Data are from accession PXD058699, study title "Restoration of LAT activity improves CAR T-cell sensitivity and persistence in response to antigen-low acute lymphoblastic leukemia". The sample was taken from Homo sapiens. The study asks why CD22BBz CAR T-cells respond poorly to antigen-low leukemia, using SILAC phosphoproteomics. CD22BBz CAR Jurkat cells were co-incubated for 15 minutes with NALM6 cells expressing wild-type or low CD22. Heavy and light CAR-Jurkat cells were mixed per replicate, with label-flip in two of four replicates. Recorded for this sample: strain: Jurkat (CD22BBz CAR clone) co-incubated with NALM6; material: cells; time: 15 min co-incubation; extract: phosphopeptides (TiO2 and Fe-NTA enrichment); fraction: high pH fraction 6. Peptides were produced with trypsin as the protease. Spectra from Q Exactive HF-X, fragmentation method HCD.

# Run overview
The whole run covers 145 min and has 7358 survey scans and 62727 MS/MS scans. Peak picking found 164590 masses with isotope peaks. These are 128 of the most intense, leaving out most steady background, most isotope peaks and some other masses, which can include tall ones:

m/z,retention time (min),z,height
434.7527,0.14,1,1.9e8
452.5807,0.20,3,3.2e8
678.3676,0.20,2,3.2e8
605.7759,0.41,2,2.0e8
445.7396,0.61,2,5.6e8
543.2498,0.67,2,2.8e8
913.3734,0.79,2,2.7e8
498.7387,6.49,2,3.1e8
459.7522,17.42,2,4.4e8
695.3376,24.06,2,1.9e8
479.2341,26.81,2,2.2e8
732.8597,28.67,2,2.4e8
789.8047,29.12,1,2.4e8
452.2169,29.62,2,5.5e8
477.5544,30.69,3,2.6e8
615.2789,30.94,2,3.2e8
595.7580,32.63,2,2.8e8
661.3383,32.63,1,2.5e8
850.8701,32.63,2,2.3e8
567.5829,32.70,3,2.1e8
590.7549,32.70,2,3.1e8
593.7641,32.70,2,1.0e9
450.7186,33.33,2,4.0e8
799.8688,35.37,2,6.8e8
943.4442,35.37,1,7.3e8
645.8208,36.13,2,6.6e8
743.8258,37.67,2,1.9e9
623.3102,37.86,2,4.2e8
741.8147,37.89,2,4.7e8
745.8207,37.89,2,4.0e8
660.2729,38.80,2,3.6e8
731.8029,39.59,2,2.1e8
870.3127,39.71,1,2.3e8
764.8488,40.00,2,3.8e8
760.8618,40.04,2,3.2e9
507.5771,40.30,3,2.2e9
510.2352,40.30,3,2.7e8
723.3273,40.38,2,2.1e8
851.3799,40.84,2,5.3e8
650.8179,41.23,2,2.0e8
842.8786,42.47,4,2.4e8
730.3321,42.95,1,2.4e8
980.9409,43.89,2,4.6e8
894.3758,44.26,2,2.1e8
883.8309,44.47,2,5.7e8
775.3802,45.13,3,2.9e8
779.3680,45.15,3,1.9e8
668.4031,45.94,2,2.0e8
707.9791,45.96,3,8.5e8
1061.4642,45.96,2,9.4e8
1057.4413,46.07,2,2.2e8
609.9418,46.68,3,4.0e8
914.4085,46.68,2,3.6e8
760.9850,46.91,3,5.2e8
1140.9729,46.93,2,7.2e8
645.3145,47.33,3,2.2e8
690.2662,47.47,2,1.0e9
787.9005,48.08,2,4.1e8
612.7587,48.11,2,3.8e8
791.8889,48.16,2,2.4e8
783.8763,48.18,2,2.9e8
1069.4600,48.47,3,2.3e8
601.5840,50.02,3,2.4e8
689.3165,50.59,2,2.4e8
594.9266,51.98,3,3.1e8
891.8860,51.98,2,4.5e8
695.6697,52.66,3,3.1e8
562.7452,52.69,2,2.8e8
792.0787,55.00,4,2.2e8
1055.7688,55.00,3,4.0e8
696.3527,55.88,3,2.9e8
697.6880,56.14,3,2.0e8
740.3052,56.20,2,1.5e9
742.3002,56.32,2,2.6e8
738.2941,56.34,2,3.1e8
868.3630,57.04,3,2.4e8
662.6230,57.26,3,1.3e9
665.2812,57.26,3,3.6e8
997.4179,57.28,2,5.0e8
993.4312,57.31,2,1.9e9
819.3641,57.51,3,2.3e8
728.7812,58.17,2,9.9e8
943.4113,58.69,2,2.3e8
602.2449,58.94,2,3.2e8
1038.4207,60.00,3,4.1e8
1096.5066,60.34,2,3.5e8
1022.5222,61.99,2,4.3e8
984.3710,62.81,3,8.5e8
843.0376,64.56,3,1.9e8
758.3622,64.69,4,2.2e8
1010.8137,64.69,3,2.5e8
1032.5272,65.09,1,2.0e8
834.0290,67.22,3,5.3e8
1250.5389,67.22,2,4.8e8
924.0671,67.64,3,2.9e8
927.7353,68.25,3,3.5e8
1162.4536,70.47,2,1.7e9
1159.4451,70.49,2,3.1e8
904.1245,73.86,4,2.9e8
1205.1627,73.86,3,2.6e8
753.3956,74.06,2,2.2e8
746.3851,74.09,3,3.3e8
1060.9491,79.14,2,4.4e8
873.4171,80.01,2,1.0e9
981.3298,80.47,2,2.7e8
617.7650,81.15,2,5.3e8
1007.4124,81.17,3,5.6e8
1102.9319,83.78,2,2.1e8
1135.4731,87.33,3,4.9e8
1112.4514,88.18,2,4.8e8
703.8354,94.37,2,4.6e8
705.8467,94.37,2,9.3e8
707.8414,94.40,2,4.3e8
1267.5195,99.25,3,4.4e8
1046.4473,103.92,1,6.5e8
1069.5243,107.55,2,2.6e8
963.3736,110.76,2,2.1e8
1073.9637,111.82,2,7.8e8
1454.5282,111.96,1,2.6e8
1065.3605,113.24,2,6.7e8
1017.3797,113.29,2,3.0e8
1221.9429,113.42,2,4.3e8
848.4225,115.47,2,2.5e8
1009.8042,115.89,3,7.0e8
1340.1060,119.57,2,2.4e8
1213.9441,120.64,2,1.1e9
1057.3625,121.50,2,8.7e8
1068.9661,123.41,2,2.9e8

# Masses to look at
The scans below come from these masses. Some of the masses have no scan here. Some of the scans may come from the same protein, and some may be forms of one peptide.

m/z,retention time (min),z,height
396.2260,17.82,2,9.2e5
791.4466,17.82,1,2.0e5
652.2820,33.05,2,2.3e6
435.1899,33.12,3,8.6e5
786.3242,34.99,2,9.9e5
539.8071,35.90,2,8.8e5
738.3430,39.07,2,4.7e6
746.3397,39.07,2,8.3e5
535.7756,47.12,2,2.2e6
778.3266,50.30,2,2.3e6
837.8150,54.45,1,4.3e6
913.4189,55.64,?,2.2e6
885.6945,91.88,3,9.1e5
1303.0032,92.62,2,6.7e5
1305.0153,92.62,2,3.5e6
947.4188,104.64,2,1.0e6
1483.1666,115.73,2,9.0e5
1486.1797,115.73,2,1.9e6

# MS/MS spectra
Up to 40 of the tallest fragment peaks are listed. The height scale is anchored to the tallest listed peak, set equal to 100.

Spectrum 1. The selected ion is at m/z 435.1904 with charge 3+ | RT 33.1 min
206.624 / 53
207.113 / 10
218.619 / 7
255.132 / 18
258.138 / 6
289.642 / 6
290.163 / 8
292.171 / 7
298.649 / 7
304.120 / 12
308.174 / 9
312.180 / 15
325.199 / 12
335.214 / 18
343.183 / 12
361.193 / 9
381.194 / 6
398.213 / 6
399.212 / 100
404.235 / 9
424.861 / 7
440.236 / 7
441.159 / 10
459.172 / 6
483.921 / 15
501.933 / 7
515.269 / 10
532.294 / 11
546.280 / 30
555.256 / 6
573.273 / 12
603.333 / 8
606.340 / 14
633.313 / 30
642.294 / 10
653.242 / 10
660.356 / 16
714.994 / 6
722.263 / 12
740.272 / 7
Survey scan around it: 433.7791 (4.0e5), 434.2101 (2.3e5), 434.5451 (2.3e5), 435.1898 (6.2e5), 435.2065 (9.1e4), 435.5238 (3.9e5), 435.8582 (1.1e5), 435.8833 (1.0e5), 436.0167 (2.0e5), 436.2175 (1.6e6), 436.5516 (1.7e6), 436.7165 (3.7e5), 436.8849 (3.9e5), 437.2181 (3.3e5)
Call: ER(+6.02)S(+79.97)PDSFSMR(+6.02)
Confidence: very strong
Not ruled out: none
Interpreted peaks: [(292.171, "b2"), (312.180, "y2"), (361.193, "b3-H3PO4"), (399.212, "y3"), (441.159, "b3-H2O"), (459.172, "b3"), (546.280, "y4"), (573.273, "b5-H3PO4"), (633.313, "y5"), (653.242, "b5-H2O"), (740.272, "b6-H2O")]

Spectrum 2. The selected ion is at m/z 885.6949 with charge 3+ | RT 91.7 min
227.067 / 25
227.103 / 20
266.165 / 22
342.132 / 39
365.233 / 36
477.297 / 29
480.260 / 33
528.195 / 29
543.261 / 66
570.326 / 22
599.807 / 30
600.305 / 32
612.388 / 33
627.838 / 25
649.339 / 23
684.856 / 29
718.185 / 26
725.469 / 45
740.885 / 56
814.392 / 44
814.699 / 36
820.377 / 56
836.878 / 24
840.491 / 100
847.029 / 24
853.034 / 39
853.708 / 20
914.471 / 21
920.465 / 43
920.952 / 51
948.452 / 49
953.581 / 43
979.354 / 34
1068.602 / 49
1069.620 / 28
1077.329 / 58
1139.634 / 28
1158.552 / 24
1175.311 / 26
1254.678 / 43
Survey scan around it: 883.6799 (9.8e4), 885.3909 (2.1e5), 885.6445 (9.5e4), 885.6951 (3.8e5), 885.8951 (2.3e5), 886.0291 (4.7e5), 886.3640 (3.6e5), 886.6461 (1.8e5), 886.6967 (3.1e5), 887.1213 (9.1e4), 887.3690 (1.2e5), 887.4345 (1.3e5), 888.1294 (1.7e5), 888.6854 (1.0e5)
Call: DGS(+79.97)GDS(+79.97)HPDFPEDADIDLK(+4.03)DVDK(+4.03)
Confidence: very strong
Not ruled out: none
Interpreted peaks: [(227.103, "int(PE)"), (266.165, "y2"), (342.132, "int(PED)"), (365.233, "y3"), (477.297, "y8++"), (480.260, "y4"), (528.195, "int(PEDAD)"), (570.326, "y10++"), (612.388, "y5"), (627.838, "y11++"), (718.185, "b7-H3PO4"), (725.469, "y6"), (740.885, "y13++"), (840.491, "y7"), (853.034, "precursor-H3PO4+++"), (920.465, "y16++"), (953.581, "y8"), (1068.602, "y9"), (1077.329, "b10-H3PO4"), (1139.634, "y10"), (1175.311, "b10"), (1254.678, "y11")]

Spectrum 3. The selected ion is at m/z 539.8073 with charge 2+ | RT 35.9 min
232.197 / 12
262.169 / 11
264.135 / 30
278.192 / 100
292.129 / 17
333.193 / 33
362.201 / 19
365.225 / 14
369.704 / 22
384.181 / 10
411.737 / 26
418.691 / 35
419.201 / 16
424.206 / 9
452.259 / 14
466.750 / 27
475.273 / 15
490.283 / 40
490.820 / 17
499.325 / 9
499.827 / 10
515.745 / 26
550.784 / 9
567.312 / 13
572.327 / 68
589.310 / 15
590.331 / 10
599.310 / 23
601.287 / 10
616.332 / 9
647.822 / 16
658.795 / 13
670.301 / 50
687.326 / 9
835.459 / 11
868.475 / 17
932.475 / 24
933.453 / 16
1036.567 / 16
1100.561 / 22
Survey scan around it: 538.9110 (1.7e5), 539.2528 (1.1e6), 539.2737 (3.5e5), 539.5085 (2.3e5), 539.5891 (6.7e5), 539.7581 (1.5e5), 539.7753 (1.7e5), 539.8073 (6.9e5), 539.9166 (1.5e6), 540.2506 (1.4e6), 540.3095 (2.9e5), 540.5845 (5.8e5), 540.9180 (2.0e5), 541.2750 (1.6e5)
Call: unknown

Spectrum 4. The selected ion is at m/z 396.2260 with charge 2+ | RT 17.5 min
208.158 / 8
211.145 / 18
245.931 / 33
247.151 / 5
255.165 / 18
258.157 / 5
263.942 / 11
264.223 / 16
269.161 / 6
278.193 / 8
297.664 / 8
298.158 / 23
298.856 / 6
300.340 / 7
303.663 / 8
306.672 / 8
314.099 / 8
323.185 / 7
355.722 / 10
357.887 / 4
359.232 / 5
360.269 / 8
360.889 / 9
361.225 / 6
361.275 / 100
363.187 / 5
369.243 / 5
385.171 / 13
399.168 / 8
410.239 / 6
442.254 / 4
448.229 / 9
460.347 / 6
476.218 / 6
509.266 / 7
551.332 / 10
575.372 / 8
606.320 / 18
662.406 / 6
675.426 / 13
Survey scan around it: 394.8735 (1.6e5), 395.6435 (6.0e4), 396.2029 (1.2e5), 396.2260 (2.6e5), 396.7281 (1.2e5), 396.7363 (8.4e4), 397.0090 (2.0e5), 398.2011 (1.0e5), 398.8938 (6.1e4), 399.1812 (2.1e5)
Call: ESDVPLK(+4.03)
Confidence: very strong
Not ruled out: none
Interpreted peaks: [(264.223, "y2"), (314.099, "b3-H2O"), (361.275, "y3"), (460.347, "y4"), (575.372, "y5"), (662.406, "y6")]

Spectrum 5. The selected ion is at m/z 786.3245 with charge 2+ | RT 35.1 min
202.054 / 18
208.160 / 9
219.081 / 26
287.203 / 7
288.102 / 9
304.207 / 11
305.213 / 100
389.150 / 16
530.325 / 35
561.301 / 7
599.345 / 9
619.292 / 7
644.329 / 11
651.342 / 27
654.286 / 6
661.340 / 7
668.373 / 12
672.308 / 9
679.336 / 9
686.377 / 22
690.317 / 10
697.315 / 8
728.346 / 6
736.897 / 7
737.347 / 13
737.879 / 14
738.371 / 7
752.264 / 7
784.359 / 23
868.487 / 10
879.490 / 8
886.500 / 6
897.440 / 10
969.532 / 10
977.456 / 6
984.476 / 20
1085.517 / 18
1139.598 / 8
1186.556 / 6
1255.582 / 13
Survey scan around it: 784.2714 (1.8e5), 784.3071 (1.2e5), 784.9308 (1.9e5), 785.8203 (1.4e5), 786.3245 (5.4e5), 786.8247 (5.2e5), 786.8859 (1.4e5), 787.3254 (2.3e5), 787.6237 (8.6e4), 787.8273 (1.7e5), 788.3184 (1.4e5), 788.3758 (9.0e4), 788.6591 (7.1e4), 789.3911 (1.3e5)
Call: AM(+15.99)S(+79.97)TTSISS(+79.97)PQPGK(+4.03)
Confidence: strong
Not ruled out: none
Interpreted peaks: [(208.160, "y2"), (219.081, "b2"), (287.203, "y3-H2O"), (288.102, "b3-H3PO4"), (305.213, "y3"), (389.150, "b4-H3PO4"), (530.325, "y5"), (599.345, "y6-H3PO4"), (686.377, "y7-H3PO4"), (690.317, "b7-H3PO4"), (697.315, "y6"), (784.359, "y7"), (886.500, "y9-H3PO4"), (897.440, "y8"), (984.476, "y9"), (1085.517, "y10"), (1186.556, "y11"), (1255.582, "y12-H3PO4")]

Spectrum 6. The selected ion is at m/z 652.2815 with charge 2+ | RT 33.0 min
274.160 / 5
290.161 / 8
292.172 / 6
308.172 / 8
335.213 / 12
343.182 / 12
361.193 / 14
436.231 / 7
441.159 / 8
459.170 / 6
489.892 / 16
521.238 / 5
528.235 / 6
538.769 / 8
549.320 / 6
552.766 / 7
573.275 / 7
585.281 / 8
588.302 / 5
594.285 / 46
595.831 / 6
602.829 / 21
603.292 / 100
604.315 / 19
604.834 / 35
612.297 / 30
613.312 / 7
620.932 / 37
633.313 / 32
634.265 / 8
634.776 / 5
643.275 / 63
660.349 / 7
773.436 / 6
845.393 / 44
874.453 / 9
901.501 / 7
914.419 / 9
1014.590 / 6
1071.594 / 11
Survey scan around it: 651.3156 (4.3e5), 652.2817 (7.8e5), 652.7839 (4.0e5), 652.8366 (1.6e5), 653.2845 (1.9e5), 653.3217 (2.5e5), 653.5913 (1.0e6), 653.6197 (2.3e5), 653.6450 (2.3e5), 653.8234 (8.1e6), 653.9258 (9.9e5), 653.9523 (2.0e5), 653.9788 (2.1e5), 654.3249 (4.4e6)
The same neutral mass as scan 1, at another charge and at about the same time. Shared peaks include scan 1's b2, b3 and y5.
Call: ER(+6.02)S(+79.97)PDSFSMR(+6.02)
Confidence: moderate
Not ruled out: none
Interpreted peaks: [(274.160, "b2-H2O"), (292.172, "b2"), (361.193, "b3-H3PO4"), (441.159, "b3-H2O"), (459.170, "b3"), (538.769, "y9-H3PO4++"), (573.275, "b5-H3PO4"), (603.292, "precursor-H3PO4++"), (633.313, "y5"), (643.275, "precursor-H2O++"), (845.393, "y7"), (914.419, "y8-H3PO4")]

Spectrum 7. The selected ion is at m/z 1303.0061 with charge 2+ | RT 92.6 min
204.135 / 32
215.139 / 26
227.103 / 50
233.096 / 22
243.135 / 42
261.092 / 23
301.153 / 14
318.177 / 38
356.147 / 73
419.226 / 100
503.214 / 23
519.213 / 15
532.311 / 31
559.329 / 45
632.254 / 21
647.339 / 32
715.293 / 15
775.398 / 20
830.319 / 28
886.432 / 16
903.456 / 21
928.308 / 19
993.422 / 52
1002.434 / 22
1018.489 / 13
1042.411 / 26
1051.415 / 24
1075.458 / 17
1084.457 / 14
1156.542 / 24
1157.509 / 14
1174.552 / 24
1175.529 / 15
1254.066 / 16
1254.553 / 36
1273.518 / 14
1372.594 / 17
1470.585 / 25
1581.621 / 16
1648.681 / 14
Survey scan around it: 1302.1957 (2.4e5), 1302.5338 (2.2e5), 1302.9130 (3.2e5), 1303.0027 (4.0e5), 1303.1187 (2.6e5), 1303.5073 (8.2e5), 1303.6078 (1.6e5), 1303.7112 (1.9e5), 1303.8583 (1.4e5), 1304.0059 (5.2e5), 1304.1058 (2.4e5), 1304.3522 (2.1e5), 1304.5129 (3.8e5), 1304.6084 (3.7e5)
Call: ELYPEEFET(+79.97)DS(+79.97)SDQQDITNGK
Confidence: weak
Not ruled out: ELYPEEFET(+79.97)DSS(+79.97)DQQDITNGK (very weak); ELYPEEFETDS(+79.97)S(+79.97)DQQDITNGK (very weak)
The doubt is over which residue is modified.
Interpreted peaks (first sequence): [(204.135, "y2"), (215.139, "a2"), (227.103, "int(PE)"), (243.135, "b2"), (301.153, "y3-NH3"), (318.177, "y3"), (356.147, "int(PEE)"), (419.226, "y4"), (503.214, "int(PEEF)"), (519.213, "int(YPEE)"), (532.311, "y5"), (632.254, "int(PEEFE)"), (647.339, "y6"), (775.398, "y7"), (886.432, "y8-NH3"), (903.456, "y8"), (1018.489, "y9"), (1051.415, "y18-H3PO4++"), (1470.585, "y13-H3PO4")]

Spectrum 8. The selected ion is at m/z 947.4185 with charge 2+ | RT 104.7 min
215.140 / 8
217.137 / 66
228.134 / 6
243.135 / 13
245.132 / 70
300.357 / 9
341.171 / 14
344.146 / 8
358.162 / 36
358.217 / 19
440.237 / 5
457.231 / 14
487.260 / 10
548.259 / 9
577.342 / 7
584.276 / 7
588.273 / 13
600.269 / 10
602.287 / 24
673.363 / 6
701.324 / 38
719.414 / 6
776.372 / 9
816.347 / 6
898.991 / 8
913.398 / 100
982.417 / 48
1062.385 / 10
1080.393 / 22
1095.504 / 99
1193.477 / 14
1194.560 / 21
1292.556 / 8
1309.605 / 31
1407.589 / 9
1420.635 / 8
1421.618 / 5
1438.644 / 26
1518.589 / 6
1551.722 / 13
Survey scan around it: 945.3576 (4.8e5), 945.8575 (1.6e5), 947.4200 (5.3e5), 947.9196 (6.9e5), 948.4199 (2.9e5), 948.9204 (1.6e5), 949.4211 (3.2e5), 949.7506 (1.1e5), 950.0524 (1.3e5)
Call: MIIEDVLS(+79.97)PDTC(+57.02)VC(+57.02)R(+6.02)
Confidence: very strong
Not ruled out: none
Interpreted peaks: [(215.140, "int(IE-CO)"), (217.137, "a2"), (243.135, "int(IE)"), (245.132, "b2"), (341.171, "y2"), (344.146, "int(EDV)"), (358.162, "int(IED)"), (358.217, "b3"), (440.237, "y3"), (457.231, "int(IEDV)"), (487.260, "b4"), (548.259, "y9-H3PO4++"), (584.276, "b5-H2O"), (600.269, "y4"), (602.287, "b5"), (701.324, "y5"), (776.372, "y13-H3PO4++"), (816.347, "y6"), (913.398, "y7"), (982.417, "y8-H3PO4"), (1062.385, "y8-H2O"), (1080.393, "y8"), (1095.504, "y9-H3PO4"), (1193.477, "y9"), (1194.560, "y10-H3PO4"), (1292.556, "y10"), (1309.605, "y11-H3PO4"), (1407.589, "y11"), (1438.644, "y12-H3PO4"), (1551.722, "y13-H3PO4")]

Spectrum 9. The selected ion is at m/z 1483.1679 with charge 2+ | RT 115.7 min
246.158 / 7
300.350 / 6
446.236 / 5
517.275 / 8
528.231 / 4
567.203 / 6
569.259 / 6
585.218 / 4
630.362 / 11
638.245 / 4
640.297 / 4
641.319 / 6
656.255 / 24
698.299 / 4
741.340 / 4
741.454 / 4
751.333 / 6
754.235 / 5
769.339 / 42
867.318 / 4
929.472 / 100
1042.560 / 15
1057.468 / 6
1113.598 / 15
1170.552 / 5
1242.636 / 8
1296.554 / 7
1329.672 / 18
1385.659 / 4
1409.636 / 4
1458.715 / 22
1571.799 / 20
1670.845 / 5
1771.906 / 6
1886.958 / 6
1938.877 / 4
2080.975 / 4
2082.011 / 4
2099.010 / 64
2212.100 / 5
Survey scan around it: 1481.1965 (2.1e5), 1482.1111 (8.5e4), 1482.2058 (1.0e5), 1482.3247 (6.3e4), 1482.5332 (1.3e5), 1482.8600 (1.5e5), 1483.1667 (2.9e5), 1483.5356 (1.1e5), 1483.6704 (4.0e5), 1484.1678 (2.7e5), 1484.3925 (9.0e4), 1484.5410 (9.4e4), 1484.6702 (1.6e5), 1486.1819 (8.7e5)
Call: AEAES(+79.97)DALPDDTVIESEALPSDIAAEAR
Confidence: very strong
Not ruled out: none
Interpreted peaks: [(246.158, "y2"), (446.236, "y4"), (517.275, "y5"), (528.231, "int(PDDTV)"), (585.218, "b6-H3PO4"), (630.362, "y6"), (641.319, "int(PDDTVI)"), (656.255, "b7-H3PO4"), (754.235, "b7"), (769.339, "b8-H3PO4"), (867.318, "b8"), (929.472, "y9"), (1042.560, "y10"), (1113.598, "y11"), (1242.636, "y12"), (1296.554, "b13-H3PO4"), (1329.672, "y13"), (1409.636, "b14-H3PO4"), (1458.715, "y14"), (1571.799, "y15"), (1771.906, "y17"), (1886.958, "y18"), (1938.877, "b19-H3PO4"), (2082.011, "y20-NH3"), (2099.010, "y20"), (2212.100, "y21")]

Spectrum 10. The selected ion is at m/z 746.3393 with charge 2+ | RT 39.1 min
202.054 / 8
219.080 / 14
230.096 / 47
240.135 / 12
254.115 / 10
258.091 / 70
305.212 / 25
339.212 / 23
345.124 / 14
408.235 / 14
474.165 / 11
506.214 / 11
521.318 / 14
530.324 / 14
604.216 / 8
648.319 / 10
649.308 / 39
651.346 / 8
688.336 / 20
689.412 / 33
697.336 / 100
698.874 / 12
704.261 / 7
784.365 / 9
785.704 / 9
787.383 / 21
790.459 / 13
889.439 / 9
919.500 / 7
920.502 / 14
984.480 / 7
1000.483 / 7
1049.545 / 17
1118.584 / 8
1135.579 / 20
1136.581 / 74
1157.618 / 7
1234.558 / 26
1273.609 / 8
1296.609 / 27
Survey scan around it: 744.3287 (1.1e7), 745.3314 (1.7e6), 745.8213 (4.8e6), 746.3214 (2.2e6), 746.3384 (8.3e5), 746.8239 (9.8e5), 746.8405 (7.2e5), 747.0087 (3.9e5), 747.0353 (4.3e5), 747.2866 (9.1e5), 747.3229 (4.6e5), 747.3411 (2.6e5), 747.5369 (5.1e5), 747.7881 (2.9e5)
Call: AM(+15.99)STTSISS(+79.97)PQPGK(+4.03)
Confidence: weak
Not ruled out: AM(+15.99)STTSIS(+79.97)SPQPGK(+4.03) (very weak)
The doubt is over which residue is modified.
Interpreted peaks (first sequence): [(219.080, "b2"), (305.212, "y3"), (530.324, "y5"), (697.336, "y6"), (784.365, "y7"), (984.480, "y9"), (1273.609, "y12")]

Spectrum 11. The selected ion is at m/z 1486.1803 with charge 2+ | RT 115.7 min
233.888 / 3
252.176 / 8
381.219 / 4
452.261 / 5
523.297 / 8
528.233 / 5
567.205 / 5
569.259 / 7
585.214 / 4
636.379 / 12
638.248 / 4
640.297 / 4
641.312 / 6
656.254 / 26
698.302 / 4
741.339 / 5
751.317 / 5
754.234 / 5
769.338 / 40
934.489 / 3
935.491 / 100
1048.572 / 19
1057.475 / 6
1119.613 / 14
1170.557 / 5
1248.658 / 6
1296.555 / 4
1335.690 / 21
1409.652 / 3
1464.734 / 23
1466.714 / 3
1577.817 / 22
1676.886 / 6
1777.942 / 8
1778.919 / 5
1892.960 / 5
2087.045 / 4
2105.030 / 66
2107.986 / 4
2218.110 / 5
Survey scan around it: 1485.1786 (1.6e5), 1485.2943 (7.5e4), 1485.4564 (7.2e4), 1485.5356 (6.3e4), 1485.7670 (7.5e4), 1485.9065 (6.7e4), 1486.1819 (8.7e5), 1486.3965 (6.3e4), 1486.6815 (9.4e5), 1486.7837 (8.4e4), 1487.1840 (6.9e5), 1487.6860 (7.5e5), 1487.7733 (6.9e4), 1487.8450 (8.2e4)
Against scan 9, this peptide measures about 6.02 Da heavier. Shared peaks include scan 9's b7. Moved by the same mass: scan 9's y2 to 252.176, y4 to 452.261, y5 to 523.297, y6 to 636.379, y9 to 935.491.
Call: AEAES(+79.97)DALPDDTVIESEALPSDIAAEAR(+6.02)
Confidence: very strong
Not ruled out: none
Interpreted peaks: [(252.176, "y2"), (381.219, "y3"), (452.261, "y4"), (523.297, "y5"), (528.233, "int(PDDTV)"), (585.214, "b6-H3PO4"), (636.379, "y6"), (641.312, "int(PDDTVI)"), (656.254, "b7-H3PO4"), (754.234, "b7"), (769.338, "b8-H3PO4"), (935.491, "y9"), (1048.572, "y10"), (1119.613, "y11"), (1248.658, "y12"), (1296.555, "b13-H3PO4"), (1335.690, "y13"), (1409.652, "b14-H3PO4"), (1464.734, "y14"), (1577.817, "y15"), (1676.886, "y16"), (1777.942, "y17"), (1892.960, "y18"), (2087.045, "y20-H2O"), (2105.030, "y20"), (2218.110, "y21")]

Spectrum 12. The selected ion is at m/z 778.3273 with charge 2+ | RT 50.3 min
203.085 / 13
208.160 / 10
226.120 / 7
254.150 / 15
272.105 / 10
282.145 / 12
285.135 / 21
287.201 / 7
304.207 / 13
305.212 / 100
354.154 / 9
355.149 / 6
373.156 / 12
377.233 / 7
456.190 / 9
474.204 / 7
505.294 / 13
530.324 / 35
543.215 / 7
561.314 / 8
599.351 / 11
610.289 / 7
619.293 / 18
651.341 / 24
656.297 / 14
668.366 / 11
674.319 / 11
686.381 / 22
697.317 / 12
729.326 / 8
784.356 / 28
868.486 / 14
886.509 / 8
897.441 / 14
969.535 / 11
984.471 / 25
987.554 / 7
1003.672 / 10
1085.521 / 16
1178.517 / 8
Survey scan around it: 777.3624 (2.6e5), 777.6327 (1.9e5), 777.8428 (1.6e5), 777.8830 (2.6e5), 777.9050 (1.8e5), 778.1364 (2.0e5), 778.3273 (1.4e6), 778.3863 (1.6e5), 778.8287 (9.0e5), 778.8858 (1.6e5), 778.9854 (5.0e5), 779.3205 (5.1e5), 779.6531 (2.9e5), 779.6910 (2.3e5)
Compared with scan 5, this peptide measures about 15.99 Da lighter. The peaks in common include that scan's y2, y3, y5, y6, y7, y8, y9 and y10. Shifted by that mass: that scan's b2 to 203.085.
Call: AMS(+79.97)TTSISS(+79.97)PQPGK(+4.03)
Confidence: strong
Not ruled out: AMST(+79.97)TSISS(+79.97)PQPGK(+4.03) (very weak)
The doubt is over which residue is modified.
Interpreted peaks (first sequence): [(203.085, "b2"), (208.160, "y2"), (226.120, "int(PQ)"), (272.105, "b3-H3PO4"), (287.201, "y3-H2O"), (305.212, "y3"), (373.156, "b4-H3PO4"), (474.204, "b5-H3PO4"), (530.324, "y5"), (599.351, "y6-H3PO4"), (674.319, "b7-H3PO4"), (686.381, "y7-H3PO4"), (697.317, "y6"), (784.356, "y7"), (897.441, "y8"), (984.471, "y9"), (1085.521, "y10")]

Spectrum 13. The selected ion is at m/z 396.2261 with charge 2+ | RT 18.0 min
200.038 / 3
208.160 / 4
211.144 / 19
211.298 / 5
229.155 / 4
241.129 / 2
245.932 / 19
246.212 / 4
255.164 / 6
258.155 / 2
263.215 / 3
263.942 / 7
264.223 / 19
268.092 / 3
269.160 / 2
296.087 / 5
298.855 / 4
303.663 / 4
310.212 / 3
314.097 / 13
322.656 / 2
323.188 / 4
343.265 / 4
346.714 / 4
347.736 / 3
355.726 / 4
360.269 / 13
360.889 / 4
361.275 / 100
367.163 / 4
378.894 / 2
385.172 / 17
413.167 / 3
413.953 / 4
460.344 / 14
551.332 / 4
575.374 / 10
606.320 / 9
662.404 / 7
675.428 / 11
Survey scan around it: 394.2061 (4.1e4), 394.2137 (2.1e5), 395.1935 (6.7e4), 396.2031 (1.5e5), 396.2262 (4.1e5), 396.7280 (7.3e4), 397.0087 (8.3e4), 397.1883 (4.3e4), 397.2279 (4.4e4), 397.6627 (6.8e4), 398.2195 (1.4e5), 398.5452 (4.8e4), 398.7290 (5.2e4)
Same precursor as scan 4 and at about the same time. The peaks in common include that scan's y2, y3, y4, y5 and y6.
Call: ESDVPLK(+4.03)
Confidence: very strong
Not ruled out: none
Interpreted peaks: [(211.144, "int(PL)"), (246.212, "y2-H2O"), (264.223, "y2"), (310.212, "int(VPL)"), (314.097, "b3-H2O"), (343.265, "y3-H2O"), (361.275, "y3"), (413.167, "b4-H2O"), (460.344, "y4"), (575.374, "y5"), (662.404, "y6")]

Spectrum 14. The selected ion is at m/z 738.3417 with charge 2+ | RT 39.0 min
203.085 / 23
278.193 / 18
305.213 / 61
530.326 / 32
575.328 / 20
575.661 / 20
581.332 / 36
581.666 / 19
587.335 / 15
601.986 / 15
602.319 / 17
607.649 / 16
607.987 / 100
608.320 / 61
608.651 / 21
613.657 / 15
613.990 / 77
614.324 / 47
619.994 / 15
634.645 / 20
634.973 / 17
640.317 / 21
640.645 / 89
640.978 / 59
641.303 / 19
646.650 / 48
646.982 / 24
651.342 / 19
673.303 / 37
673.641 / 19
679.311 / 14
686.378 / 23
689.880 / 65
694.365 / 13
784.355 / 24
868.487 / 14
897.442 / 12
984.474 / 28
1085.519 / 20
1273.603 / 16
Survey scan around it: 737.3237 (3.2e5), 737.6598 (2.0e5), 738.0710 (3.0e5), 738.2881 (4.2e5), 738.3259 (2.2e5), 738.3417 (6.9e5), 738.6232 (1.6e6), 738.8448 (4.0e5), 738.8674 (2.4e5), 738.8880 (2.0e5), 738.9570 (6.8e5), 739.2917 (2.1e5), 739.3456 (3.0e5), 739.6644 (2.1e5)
Against scan 12, the neutral mass is about 79.97 Da lighter. The peaks in common include scan 12's b2, y3, y5, y7, y8, y9 and y10.
Call: AMSTTSISS(+79.97)PQPGK(+4.03)
Confidence: moderate
Not ruled out: AMSTTSIS(+79.97)SPQPGK(+4.03) (very weak)
The doubt is over which residue is modified.
Interpreted peaks (first sequence): [(203.085, "b2"), (305.213, "y3"), (530.326, "y5"), (679.311, "y6-H2O"), (686.378, "y7-H3PO4"), (784.355, "y7"), (897.442, "y8"), (984.474, "y9"), (1085.519, "y10"), (1273.603, "y12")]

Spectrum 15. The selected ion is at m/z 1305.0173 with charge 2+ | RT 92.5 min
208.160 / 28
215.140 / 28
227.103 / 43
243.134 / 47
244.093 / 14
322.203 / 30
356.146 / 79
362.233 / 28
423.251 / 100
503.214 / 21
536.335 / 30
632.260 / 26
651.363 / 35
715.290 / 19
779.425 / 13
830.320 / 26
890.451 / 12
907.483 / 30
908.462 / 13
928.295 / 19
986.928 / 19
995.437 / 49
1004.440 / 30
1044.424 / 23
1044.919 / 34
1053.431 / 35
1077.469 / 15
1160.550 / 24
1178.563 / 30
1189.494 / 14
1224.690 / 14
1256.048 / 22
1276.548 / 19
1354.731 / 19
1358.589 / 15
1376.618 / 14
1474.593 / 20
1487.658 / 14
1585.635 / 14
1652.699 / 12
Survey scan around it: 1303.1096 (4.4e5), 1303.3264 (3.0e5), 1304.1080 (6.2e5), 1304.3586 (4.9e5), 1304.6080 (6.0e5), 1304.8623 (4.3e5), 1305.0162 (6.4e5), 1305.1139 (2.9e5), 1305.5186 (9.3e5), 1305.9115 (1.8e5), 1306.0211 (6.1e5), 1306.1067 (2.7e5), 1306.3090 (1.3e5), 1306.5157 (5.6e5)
Call: ELYPEEFET(+79.97)DSS(+79.97)DQQDITNGK(+4.03)
Confidence: weak
Not ruled out: ELYPEEFET(+79.97)DS(+79.97)SDQQDITNGK(+4.03) (weak)
The doubt is over which residue is modified.
Interpreted peaks (first sequence): [(208.160, "y2"), (215.140, "a2"), (227.103, "int(PE)"), (243.134, "b2"), (244.093, "int(DQ)"), (322.203, "y3"), (356.146, "int(PEE)"), (423.251, "y4"), (503.214, "int(PEEF)"), (536.335, "y5"), (632.260, "int(PEEFE)"), (651.363, "y6"), (779.425, "y7"), (890.451, "y8-NH3"), (907.483, "y8"), (1053.431, "y18-H3PO4++"), (1178.563, "y11-H3PO4"), (1276.548, "y11"), (1474.593, "y13-H3PO4")]

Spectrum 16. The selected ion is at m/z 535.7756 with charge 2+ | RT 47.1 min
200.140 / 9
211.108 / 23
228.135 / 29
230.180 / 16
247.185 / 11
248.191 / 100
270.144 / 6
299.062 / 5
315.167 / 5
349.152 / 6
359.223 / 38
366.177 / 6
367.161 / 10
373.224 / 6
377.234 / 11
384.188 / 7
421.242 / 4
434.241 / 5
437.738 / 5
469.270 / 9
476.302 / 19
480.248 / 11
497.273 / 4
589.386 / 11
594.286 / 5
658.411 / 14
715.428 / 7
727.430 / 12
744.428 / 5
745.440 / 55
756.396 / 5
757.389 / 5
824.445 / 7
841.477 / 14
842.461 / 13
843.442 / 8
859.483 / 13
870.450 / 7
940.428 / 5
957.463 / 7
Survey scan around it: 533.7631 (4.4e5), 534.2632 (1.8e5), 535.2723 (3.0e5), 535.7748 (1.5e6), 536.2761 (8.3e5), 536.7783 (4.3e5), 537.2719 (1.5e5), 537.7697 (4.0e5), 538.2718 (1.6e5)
Call: LNSS(+79.97)IVEPK(+4.03)
Confidence: very strong
Not ruled out: none
Interpreted peaks: [(200.140, "a2"), (211.108, "b2-NH3"), (228.135, "b2"), (230.180, "y2-H2O"), (248.191, "y2"), (315.167, "b3"), (359.223, "y3-H2O"), (373.224, "y7-H3PO4++"), (377.234, "y3"), (384.188, "b4-H3PO4"), (476.302, "y4"), (497.273, "b5-H3PO4"), (589.386, "y5"), (658.411, "y6-H3PO4"), (745.440, "y7-H3PO4"), (859.483, "y8-H3PO4"), (940.428, "y8-NH3"), (957.463, "y8")]

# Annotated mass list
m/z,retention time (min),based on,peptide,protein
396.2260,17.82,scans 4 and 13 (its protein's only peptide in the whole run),ESDVPLK(+4.03),MYDGF (rests on one peptide)
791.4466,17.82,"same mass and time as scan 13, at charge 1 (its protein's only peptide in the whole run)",ESDVPLK(+4.03),MYDGF (rests on one peptide)
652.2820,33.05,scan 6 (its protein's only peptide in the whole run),ER(+6.02)S(+79.97)PDSFSMR(+6.02) (uncertain),"RPGR, if the peptide is right (rests on one peptide)"
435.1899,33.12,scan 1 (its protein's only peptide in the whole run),ER(+6.02)S(+79.97)PDSFSMR(+6.02),RPGR (rests on one peptide)
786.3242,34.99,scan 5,AM(+15.99)S(+79.97)TTSISS(+79.97)PQPGK(+4.03),DBNL
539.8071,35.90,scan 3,unassigned,-
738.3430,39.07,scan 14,AMSTTSISS(+79.97)PQPGK(+4.03) (site uncertain),DBNL
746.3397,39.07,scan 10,AM(+15.99)STTSISS(+79.97)PQPGK(+4.03) (only a guess),"DBNL, if the peptide is right"
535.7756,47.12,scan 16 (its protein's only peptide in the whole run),LNSS(+79.97)IVEPK(+4.03),NFKB2 (rests on one peptide)
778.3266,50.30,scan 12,AMS(+79.97)TTSISS(+79.97)PQPGK(+4.03) (site uncertain),DBNL
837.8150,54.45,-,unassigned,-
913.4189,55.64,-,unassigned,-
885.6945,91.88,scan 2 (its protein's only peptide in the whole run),DGS(+79.97)GDS(+79.97)HPDFPEDADIDLK(+4.03)DVDK(+4.03),PPID (rests on one peptide)
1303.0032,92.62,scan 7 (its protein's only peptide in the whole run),ELYPEEFET(+79.97)DS(+79.97)SDQQDITNGK (site uncertain),NKAPD1 (rests on one peptide)
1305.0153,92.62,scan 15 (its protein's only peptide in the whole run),ELYPEEFET(+79.97)DSS(+79.97)DQQDITNGK(+4.03) (site uncertain),NKAPD1 (rests on one peptide)
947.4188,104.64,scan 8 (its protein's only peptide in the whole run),MIIEDVLS(+79.97)PDTC(+57.02)VC(+57.02)R(+6.02),GPKOW (rests on one peptide)
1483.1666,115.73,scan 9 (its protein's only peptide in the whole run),AEAES(+79.97)DALPDDTVIESEALPSDIAAEAR,DDX24 (rests on one peptide)
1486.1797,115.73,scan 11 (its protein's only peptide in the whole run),AEAES(+79.97)DALPDDTVIESEALPSDIAAEAR(+6.02),DDX24 (rests on one peptide)